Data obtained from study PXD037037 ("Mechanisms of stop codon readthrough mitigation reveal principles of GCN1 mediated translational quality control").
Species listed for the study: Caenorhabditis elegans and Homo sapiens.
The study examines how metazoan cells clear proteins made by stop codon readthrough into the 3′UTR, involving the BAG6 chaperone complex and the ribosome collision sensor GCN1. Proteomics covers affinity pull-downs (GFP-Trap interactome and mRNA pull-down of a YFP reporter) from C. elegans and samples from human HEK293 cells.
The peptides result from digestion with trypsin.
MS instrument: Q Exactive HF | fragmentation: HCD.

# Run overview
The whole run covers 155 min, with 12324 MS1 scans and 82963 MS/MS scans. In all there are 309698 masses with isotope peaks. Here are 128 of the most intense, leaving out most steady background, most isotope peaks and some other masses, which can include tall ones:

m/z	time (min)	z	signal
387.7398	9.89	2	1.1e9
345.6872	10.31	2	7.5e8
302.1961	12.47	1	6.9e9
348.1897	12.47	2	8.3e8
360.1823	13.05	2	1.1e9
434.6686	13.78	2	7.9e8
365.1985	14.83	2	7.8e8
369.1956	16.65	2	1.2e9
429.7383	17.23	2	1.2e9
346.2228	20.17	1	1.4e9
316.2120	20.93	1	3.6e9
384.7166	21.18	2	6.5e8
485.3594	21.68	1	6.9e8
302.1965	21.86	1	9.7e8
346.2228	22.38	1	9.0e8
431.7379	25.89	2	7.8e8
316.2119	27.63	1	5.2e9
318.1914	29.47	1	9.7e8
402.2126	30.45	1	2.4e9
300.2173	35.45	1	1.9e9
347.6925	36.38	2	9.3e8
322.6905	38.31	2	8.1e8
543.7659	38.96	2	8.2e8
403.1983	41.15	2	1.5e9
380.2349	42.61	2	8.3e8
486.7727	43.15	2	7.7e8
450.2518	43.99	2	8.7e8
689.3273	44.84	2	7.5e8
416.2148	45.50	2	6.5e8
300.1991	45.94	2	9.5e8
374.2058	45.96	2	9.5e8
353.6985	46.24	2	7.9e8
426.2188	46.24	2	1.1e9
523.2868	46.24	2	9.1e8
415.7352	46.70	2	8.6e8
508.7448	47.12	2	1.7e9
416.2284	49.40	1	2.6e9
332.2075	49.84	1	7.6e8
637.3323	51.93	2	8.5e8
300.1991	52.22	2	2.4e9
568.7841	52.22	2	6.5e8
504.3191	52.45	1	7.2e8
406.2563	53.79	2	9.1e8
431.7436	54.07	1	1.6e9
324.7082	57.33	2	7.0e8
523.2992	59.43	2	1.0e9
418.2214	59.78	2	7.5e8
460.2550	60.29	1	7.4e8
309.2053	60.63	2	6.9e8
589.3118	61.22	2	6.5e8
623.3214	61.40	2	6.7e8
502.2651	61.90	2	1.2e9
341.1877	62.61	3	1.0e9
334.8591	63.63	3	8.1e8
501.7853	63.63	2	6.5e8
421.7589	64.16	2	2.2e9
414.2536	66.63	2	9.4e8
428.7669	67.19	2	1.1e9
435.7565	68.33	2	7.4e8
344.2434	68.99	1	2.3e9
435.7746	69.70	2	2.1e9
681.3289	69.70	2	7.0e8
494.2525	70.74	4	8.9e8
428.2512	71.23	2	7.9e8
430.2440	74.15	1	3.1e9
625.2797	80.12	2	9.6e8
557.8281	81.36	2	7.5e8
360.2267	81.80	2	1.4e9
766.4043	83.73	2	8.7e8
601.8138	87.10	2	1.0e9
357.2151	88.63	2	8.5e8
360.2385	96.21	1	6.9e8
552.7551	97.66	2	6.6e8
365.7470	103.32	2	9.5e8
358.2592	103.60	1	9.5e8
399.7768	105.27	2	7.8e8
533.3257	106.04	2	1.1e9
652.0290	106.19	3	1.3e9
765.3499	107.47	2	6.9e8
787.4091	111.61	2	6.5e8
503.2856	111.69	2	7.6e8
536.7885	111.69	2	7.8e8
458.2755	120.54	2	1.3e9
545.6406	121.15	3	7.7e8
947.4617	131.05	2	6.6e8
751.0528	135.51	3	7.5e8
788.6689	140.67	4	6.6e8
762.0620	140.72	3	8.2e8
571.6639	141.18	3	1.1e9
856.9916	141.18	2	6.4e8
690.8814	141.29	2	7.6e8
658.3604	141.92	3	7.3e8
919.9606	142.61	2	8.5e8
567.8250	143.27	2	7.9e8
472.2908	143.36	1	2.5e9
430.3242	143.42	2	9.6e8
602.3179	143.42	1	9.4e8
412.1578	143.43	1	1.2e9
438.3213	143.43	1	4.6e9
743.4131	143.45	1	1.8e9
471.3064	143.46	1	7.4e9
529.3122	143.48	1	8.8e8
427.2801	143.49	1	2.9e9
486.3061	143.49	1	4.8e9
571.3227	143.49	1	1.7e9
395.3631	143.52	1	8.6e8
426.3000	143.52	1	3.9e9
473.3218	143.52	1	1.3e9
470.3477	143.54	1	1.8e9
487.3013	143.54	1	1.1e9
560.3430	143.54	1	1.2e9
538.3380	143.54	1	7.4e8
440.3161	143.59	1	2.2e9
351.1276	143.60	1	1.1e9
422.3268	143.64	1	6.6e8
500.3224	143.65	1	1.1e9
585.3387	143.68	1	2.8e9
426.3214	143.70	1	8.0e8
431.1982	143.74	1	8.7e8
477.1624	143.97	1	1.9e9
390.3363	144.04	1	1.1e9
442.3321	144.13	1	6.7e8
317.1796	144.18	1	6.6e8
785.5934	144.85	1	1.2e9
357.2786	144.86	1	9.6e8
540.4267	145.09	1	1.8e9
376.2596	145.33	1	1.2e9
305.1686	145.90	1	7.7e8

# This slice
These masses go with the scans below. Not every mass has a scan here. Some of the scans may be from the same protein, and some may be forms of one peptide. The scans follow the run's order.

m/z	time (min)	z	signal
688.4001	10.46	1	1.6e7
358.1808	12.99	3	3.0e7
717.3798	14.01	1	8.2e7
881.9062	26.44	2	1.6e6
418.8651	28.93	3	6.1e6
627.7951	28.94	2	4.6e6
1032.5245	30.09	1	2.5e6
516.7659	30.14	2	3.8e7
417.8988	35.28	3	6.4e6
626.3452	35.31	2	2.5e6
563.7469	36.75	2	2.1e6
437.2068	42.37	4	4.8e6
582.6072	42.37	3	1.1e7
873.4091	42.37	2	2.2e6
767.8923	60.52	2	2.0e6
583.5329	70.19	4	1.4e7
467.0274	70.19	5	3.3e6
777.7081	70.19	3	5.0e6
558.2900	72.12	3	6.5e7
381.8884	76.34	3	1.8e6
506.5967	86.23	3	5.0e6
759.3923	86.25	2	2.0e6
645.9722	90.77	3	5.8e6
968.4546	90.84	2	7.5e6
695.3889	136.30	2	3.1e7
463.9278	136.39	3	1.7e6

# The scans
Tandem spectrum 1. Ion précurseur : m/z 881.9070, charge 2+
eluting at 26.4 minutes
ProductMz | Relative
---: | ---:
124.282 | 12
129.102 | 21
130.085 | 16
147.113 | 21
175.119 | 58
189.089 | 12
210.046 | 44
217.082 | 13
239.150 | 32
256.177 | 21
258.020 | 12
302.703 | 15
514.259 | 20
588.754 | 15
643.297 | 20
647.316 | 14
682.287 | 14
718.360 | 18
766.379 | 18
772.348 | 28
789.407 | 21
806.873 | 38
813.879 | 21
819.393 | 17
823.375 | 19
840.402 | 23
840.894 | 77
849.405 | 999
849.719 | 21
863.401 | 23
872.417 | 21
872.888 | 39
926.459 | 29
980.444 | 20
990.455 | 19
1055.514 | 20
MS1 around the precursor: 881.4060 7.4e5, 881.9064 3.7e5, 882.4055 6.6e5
Peaks accounted for: y1 175.12, y8 990.46, b2 256.18, b4 514.26, b5 643.30, b6 772.35, b8 980.44, y6-CH4SO 718.36, y8-CH4SO 926.46, b2-NH3 239.15, precursor-CH4SO++ 849.41, precursor-NH3++ 872.89
Possible sequences:
* VREEEEHAFANM(ox)QR at M+1: high, 90%

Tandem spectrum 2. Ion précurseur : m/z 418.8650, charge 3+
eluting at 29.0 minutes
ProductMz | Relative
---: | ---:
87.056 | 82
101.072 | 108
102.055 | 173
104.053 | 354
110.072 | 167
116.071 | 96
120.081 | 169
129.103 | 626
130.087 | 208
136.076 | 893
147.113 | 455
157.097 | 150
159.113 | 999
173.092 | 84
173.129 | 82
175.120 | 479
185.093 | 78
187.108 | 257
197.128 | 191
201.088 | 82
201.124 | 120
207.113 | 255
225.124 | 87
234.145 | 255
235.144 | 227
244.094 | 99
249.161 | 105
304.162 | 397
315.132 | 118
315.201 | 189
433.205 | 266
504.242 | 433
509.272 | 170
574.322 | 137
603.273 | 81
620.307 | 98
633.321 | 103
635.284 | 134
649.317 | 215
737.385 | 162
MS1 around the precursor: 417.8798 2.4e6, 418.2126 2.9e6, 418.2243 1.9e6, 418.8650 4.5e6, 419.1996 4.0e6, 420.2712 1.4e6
Peaks accounted for: y1 175.12, y2 304.16, y3 433.21, y4 504.24, y5 635.28, b5 620.31, b5-NH3 603.27, imm(Q) 101.07, imm(E) 102.06, imm(M) 104.05, imm(F) 120.08
Possible sequences:
* KFESQMAEER: very high, 99%

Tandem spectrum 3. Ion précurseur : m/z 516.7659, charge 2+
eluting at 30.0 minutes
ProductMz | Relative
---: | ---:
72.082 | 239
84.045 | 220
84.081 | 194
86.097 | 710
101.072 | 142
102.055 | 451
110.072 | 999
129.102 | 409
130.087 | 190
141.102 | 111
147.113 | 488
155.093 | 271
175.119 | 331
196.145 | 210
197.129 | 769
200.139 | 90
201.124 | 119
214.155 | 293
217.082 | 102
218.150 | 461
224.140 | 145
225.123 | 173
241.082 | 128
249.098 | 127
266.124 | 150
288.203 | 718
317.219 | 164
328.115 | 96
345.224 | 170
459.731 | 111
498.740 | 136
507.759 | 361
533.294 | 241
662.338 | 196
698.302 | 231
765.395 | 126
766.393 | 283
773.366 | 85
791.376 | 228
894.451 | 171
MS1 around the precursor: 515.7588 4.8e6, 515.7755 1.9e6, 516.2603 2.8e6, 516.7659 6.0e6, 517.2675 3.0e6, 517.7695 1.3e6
Peaks accounted for: y1 147.11, y2 218.15, y3 317.22, y5 533.29, y6 662.34, y7 791.38, y1-H2O 129.10, y1-NH3 130.09, y2-H2O 200.14, y2-NH3 201.12, y7-H2O 773.37, b2-H2O 224.14, b2-NH3 225.12, b6-H2O 698.30, a1 101.07, a2 214.16, precursor-H2O++ 507.76, ES internal 217.08, imm(V) 72.08, imm(E-H2O) 84.05, imm(K-NH3) 84.08, imm(L/I) 86.10, imm(E) 102.06
Possible sequences:
* QLEESEVAK: very high, 99%

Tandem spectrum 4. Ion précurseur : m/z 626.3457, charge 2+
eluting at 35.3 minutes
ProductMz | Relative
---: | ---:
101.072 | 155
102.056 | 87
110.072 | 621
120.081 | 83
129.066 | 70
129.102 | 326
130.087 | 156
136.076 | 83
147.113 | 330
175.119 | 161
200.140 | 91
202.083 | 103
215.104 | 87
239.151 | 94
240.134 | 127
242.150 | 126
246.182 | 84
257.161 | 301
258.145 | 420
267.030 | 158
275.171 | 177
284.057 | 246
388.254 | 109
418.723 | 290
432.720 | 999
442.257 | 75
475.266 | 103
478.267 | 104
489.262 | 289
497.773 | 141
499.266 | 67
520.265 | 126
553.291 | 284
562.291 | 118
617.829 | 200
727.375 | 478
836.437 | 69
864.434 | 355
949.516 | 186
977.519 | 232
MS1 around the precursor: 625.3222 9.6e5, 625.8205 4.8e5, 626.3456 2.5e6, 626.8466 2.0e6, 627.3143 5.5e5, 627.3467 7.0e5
Peaks accounted for: y1 147.11, y2 275.17, y3 388.25, b4 499.27, b6 727.38, b7 864.43, b7++ 432.72, b8 977.52, b8++ 489.26, b9++ 553.29, y1-H2O 129.10, y1-NH3 130.09, y2-H2O 257.16, y2-NH3 258.15, a2 200.14, a7 836.44, a8 949.52, precursor-NH3++ 617.83, DV internal 215.10, LQ internal 242.15, imm(Q) 101.07, imm(E) 102.06, imm(H) 110.07
Possible sequences:
* NLRDVEHLQK: very high, 99%

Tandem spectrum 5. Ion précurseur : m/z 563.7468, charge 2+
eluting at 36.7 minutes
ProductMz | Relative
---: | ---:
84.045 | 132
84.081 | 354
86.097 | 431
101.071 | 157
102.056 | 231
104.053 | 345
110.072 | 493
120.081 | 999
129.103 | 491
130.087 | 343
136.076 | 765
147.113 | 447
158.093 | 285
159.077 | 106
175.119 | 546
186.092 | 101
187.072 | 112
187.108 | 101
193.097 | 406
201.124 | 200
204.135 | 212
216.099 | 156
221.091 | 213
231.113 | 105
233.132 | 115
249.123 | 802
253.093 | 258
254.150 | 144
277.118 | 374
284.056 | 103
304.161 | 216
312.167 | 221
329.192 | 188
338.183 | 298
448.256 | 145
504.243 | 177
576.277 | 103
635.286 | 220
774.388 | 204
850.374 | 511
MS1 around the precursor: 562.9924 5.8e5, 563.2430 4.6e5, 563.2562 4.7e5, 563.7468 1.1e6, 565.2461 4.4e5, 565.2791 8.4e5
Relative to scan 2, the neutral mass is about 128.09 Da lighter. The peaks in common include that scan's y1, y2, y4 and y5.
Peaks accounted for: y1 175.12, y2 304.16, y4 504.24, y5 635.29, y7 850.37, b2 277.12, y1-NH3 158.09, a2 249.12, imm(E-H2O) 84.05, imm(Q) 101.07, imm(E) 102.06, imm(M) 104.05, imm(F) 120.08
Possible sequences:
* FESQMAEER: very high, 99%

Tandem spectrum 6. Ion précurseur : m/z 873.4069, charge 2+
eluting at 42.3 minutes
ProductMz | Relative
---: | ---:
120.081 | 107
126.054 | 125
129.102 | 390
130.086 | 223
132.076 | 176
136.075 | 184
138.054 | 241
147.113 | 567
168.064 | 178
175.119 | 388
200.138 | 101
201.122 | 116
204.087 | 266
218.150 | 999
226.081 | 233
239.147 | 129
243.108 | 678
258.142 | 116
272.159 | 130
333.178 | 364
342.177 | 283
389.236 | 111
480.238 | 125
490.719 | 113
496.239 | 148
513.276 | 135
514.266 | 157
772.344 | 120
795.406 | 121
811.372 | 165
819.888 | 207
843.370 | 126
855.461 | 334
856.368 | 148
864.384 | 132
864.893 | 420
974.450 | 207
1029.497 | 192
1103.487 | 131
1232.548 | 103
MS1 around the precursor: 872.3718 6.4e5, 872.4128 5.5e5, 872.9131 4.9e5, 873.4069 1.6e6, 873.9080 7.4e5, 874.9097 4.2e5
Peaks accounted for: y1 175.12, y8 974.45, y9 1103.49, y10 1232.55, b4 514.27, b6 772.34, b8++ 490.72, b2-NH3 239.15, precursor-H2O++ 864.38, precursor-NH3++ 864.89, imm(F) 120.08
Possible sequences:
* VREEEEHAFANMQR: high, 90%

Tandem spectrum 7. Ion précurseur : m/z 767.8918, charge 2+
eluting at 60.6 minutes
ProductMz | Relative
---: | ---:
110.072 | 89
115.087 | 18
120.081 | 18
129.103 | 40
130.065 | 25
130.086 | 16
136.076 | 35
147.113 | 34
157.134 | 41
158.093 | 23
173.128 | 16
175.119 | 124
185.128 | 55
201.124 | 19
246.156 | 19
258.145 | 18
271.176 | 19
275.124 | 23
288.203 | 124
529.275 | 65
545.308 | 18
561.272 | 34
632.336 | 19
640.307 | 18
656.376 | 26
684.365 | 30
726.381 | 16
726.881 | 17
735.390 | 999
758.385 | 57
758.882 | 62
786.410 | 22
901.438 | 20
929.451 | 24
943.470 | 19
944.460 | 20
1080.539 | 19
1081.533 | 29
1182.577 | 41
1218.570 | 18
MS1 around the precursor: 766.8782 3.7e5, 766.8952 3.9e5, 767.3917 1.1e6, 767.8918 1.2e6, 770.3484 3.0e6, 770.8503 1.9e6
Peaks accounted for: y1 175.12, y2 288.20, y4 545.31, y5 632.34, y9++ 561.27, b2 185.13, b6 684.37, y1-NH3 158.09, y2-NH3 271.18, y7-CH4SO 786.41, y8-CH4SO 901.44, y9-CH4SO++ 529.28, b11-CH4SO 1182.58, a2 157.13, a6 656.38, precursor-CH4SO++ 735.39, precursor-H2O++ 758.39, precursor-NH3++ 758.88
Possible sequences:
* ALLDRDAM(ox)SQELR at M+1: very high, 99%

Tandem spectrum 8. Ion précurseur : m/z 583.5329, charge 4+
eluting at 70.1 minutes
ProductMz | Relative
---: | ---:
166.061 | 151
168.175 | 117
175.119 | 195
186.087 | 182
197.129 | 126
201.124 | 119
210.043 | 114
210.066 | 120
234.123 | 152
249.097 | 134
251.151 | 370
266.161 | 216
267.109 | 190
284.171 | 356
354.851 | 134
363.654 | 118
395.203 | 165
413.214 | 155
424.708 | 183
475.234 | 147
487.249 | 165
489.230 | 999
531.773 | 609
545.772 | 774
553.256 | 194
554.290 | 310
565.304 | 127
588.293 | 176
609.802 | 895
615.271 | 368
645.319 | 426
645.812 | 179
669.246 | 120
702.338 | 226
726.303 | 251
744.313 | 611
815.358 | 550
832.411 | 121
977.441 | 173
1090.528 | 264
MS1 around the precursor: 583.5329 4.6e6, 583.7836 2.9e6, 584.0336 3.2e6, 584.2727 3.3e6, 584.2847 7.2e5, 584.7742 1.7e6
Peaks accounted for: y2 284.17, y3 413.21, y5 615.27, y6 744.31, y7 815.36, b2 251.15, b5 588.29, b7++ 424.71, b8 977.44, b8++ 489.23, b9 1090.53, b9++ 545.77, b10++ 609.80, b11++ 645.32, b12++ 702.34, y2-H2O 266.16, y3-H2O 395.20, y6-H2O 726.30, y6-H2O++ 363.65, AN internal 186.09, HE-H2O internal 249.10, HE internal 267.11
Possible sequences:
* IHEAHLM(ox)EIQANLAESDEHK: very high, 99%

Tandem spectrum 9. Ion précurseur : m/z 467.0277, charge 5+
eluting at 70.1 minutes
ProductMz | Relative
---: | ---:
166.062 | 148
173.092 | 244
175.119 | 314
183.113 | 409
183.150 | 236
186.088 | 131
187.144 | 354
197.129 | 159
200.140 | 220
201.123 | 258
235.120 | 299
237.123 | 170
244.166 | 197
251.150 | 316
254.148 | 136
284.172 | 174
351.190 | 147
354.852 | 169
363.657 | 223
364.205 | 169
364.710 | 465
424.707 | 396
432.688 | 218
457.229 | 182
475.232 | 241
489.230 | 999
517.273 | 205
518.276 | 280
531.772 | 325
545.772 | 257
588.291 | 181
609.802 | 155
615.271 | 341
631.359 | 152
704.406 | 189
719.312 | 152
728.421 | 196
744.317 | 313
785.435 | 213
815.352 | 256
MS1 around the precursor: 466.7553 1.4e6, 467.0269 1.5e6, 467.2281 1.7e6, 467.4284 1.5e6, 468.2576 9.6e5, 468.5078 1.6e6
Same neutral mass as scan 8, at another charge and at about the same time. Shared peaks include scan 8's b7++, b8++, b9++, b10++, y2, y5, y6 and y7.
Peaks accounted for: y2 284.17, y5 615.27, y6 744.32, y7 815.35, b2 251.15, b5 588.29, b6++ 351.19, b7++ 424.71, b8++ 489.23, b9++ 545.77, b10++ 609.80, y6-H2O++ 363.66
Possible sequences:
* IHEAHLM(ox)EIQANLAESDEHK: very high, 99%

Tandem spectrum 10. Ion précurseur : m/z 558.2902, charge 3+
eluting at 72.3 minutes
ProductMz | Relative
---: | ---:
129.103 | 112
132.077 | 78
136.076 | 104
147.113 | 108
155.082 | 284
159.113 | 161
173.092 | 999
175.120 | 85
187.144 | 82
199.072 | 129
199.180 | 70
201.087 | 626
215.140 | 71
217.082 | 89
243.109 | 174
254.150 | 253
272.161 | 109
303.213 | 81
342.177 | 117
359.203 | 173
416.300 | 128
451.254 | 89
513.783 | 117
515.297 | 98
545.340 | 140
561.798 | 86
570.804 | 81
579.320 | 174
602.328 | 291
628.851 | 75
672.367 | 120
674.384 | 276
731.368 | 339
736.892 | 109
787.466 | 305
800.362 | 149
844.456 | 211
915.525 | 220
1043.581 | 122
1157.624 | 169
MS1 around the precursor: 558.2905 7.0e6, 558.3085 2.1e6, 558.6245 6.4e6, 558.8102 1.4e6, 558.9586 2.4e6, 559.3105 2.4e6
Peaks accounted for: y1 147.11, y2 303.21, y3 416.30, y4 545.34, y5 674.38, y6 787.47, y7 915.53, y8 1043.58, y9 1157.62, y9++ 579.32, y10++ 628.85, y11++ 672.37, y12++ 736.89, b2 201.09, y1-H2O 129.10, y8-NH3++ 513.78, y9-NH3++ 570.80, a2 173.09, ES-H2O internal 199.07, ES internal 217.08, NQ internal 243.11, VNQ internal 342.18
Possible sequences:
* AEESVNQQLEELRK: very high, 99%

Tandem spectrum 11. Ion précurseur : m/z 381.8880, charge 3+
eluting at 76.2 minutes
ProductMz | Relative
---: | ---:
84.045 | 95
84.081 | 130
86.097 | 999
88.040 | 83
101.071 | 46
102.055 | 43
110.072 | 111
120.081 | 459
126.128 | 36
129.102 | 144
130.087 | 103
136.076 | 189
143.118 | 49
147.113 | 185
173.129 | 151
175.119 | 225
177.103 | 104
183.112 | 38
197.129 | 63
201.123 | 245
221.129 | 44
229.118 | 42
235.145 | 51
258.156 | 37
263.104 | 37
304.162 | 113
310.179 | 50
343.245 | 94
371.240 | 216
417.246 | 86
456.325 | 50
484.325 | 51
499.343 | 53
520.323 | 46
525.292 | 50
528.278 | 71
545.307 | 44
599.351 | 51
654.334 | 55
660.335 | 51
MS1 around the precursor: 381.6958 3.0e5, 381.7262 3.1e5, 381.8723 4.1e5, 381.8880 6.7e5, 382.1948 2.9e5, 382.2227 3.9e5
Peaks accounted for: y1 175.12, y2 304.16, y3 417.25, y4 545.31, y5 660.34, b2 258.16, b3 371.24, b4 484.33, b5 599.35, y4-NH3 528.28, a3 343.25, ID-CO internal 201.12, ID internal 229.12, imm(E-H2O) 84.05, imm(L/I) 86.10, imm(D) 88.04, imm(Q) 101.07, imm(E) 102.06
Possible sequences:
* RTLIDQLER: very high, 99%

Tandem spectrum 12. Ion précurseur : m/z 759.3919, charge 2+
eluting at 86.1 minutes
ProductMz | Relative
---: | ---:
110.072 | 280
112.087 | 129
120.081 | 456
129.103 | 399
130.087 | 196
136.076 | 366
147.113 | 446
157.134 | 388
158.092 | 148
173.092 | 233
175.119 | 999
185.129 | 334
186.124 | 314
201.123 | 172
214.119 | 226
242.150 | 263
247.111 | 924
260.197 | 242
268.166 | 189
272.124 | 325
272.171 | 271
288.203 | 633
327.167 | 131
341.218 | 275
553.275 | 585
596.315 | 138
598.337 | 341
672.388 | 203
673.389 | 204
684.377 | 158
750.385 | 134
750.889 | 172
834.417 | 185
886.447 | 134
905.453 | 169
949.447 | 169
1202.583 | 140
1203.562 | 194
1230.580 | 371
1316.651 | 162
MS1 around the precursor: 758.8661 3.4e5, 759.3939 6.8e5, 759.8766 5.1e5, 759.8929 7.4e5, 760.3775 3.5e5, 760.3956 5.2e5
Peaks accounted for: y1 175.12, y2 288.20, y7 834.42, y8 949.45, y9++ 553.28, b2 185.13, b8 886.45, b11 1230.58, y1-NH3 158.09, a2 157.13, a11 1202.58, precursor-H2O++ 750.39, imm(R-NH3) 112.09, precursor-H2O++ 13C 750.89
Possible sequences:
* ALLDRDAMSQELR: very high, 99%

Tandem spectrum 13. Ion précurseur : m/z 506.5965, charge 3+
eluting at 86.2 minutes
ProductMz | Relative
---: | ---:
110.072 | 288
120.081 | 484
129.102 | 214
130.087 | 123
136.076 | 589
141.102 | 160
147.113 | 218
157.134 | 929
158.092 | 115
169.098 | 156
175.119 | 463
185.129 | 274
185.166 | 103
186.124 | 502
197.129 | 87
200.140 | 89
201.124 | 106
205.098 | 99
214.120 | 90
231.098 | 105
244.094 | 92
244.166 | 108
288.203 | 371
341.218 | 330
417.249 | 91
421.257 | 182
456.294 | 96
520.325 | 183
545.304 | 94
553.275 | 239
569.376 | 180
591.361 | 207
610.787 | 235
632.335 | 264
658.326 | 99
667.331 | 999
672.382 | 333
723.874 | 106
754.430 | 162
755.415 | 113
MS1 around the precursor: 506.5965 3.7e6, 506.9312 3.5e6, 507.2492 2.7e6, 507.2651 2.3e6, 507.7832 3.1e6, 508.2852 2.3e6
The same neutral mass as scan 12, at another charge and at about the same time. Shared peaks include scan 12's b2, y1, y2 and y9++.
Peaks accounted for: y1 175.12, y2 288.20, y3 417.25, y4 545.30, y5 632.34, y9++ 553.28, y10++ 610.79, y11++ 667.33, y12++ 723.87, b2 185.13, y1-NH3 158.09, y11-H2O++ 658.33, a2 157.13
Possible sequences:
* ALLDRDAMSQELR: very high, 99%

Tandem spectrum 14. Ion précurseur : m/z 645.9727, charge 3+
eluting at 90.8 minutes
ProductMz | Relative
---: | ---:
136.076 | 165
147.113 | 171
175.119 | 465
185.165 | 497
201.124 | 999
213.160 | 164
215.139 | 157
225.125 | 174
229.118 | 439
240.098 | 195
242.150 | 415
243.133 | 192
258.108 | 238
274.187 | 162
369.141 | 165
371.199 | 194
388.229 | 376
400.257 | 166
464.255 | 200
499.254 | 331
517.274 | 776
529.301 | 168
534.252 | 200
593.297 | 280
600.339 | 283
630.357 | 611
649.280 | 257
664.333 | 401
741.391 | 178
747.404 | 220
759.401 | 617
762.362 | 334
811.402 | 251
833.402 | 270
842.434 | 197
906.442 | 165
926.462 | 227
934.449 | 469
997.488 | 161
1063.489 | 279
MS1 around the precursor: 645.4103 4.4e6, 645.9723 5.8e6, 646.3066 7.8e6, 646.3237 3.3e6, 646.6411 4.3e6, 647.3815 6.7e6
Peaks accounted for: y1 175.12, y2 274.19, y3 388.23, y4 517.27, y5 630.36, y6 759.40, y7 906.44, b2 242.15, b4 499.25, y3-NH3 371.20, y7-CH4SO 842.43, b2-NH3 225.13
Possible sequences:
* IQQELEDSSM(ox)ELENVR: very high, 99%

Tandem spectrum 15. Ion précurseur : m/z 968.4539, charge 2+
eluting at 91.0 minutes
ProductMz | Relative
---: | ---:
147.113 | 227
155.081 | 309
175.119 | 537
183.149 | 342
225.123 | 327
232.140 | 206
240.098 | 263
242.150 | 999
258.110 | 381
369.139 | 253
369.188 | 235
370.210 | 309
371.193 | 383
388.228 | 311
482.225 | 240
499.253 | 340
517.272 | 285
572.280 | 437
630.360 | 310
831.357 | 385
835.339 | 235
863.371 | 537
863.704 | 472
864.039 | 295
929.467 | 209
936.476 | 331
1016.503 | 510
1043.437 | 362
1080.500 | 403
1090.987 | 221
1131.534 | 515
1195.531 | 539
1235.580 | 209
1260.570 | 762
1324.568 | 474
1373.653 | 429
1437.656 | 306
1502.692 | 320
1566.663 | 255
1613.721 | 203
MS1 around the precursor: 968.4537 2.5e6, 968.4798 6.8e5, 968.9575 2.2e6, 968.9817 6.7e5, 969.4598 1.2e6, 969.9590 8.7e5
The same neutral mass as scan 14, at another charge and at about the same time. Shared peaks include scan 14's b2, b4, y1, y3, y4 and y5.
Peaks accounted for: y1 175.12, y3 388.23, y4 517.27, y5 630.36, y9 1080.50, y10 1195.53, y11 1324.57, y12 1437.66, b2 242.15, b3 370.21, b4 499.25, y8-CH4SO 929.47, y9-CH4SO 1016.50, y10-CH4SO 1131.53, y11-CH4SO 1260.57, y12-CH4SO 1373.65, y13-CH4SO 1502.69, b2-NH3 225.12, b4-NH3 482.23, QEL internal 371.19
Possible sequences:
* IQQELEDSSM(ox)ELENVR: very high, 99%

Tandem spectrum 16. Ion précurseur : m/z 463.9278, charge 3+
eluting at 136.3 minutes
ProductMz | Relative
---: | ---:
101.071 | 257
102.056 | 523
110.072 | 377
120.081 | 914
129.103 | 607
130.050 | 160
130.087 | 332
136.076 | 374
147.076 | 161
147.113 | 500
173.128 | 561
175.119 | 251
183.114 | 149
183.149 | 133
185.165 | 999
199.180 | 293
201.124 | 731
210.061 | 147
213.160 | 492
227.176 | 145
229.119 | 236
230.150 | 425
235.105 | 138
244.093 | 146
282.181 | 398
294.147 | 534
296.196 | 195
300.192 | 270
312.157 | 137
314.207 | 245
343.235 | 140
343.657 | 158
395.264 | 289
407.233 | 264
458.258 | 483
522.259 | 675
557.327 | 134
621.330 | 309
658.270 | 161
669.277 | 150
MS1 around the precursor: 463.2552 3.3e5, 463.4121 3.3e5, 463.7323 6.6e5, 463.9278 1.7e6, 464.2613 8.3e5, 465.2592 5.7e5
Peaks accounted for: y1 147.11, y2 294.15, y3 407.23, y4 522.26, y5 621.33, b2 213.16, b3 300.19, y1-H2O 129.10, y1-NH3 130.09, y2-CH4SO 230.15, y3-CH4SO 343.24, y5-CH4SO 557.33, b3-H2O 282.18, b4-H2O 395.26, a2 185.17, LS-CO internal 173.13, LS-H2O internal 183.11, LL-CO internal 199.18, LS internal 201.12, LL internal 227.18, EV internal 229.12, NE internal 244.09, LSL-H2O internal 296.20, LSL internal 314.21, imm(E) 102.06
Possible sequences:
* VLSLLNEVDIM(ox)K: very high, 99%

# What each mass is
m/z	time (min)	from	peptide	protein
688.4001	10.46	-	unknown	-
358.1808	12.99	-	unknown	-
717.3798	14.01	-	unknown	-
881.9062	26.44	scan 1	VREEEEHAFANM(ox)QR at M+1	nmy-1
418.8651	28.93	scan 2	KFESQMAEER	nmy-1
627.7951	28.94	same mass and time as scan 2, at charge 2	KFESQMAEER	nmy-1
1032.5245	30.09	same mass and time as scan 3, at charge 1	QLEESEVAK	nmy-1
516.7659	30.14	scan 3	QLEESEVAK	nmy-1
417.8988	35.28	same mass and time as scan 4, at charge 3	NLRDVEHLQK	nmy-1
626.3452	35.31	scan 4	NLRDVEHLQK	nmy-1
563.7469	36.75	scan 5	FESQMAEER	nmy-1
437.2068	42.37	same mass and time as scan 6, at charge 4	VREEEEHAFANMQR	nmy-1
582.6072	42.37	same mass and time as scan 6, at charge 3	VREEEEHAFANMQR	nmy-1
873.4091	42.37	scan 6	VREEEEHAFANMQR	nmy-1
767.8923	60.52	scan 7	ALLDRDAM(ox)SQELR at M+1	nmy-1
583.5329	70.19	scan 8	IHEAHLM(ox)EIQANLAESDEHK	nmy-1
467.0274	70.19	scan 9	IHEAHLM(ox)EIQANLAESDEHK	nmy-1
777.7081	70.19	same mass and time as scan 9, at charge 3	IHEAHLM(ox)EIQANLAESDEHK	nmy-1
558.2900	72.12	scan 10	AEESVNQQLEELRK	nmy-1
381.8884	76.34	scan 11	RTLIDQLER	nmy-1
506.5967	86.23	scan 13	ALLDRDAMSQELR	nmy-1
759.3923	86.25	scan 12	ALLDRDAMSQELR	nmy-1
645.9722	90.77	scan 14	IQQELEDSSM(ox)ELENVR	nmy-1
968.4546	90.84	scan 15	IQQELEDSSM(ox)ELENVR	nmy-1
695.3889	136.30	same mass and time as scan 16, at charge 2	VLSLLNEVDIM(ox)K	nmy-1
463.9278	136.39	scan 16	VLSLLNEVDIM(ox)K	nmy-1

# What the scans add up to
- Scans 1, 2, 3, 4, 5, 6, 7, 8, 9, 10, 11, 12, 13, 14, 15 and 16: 11 peptides of Myosin-11 (nmy-1, Q20641). These scans cover residues 1255-1283, 1294-1307, 1379-1392, 1394-1412, 1422-1437, 1449-1458, 1464-1476 and 1482-1493 of its 1963 residues.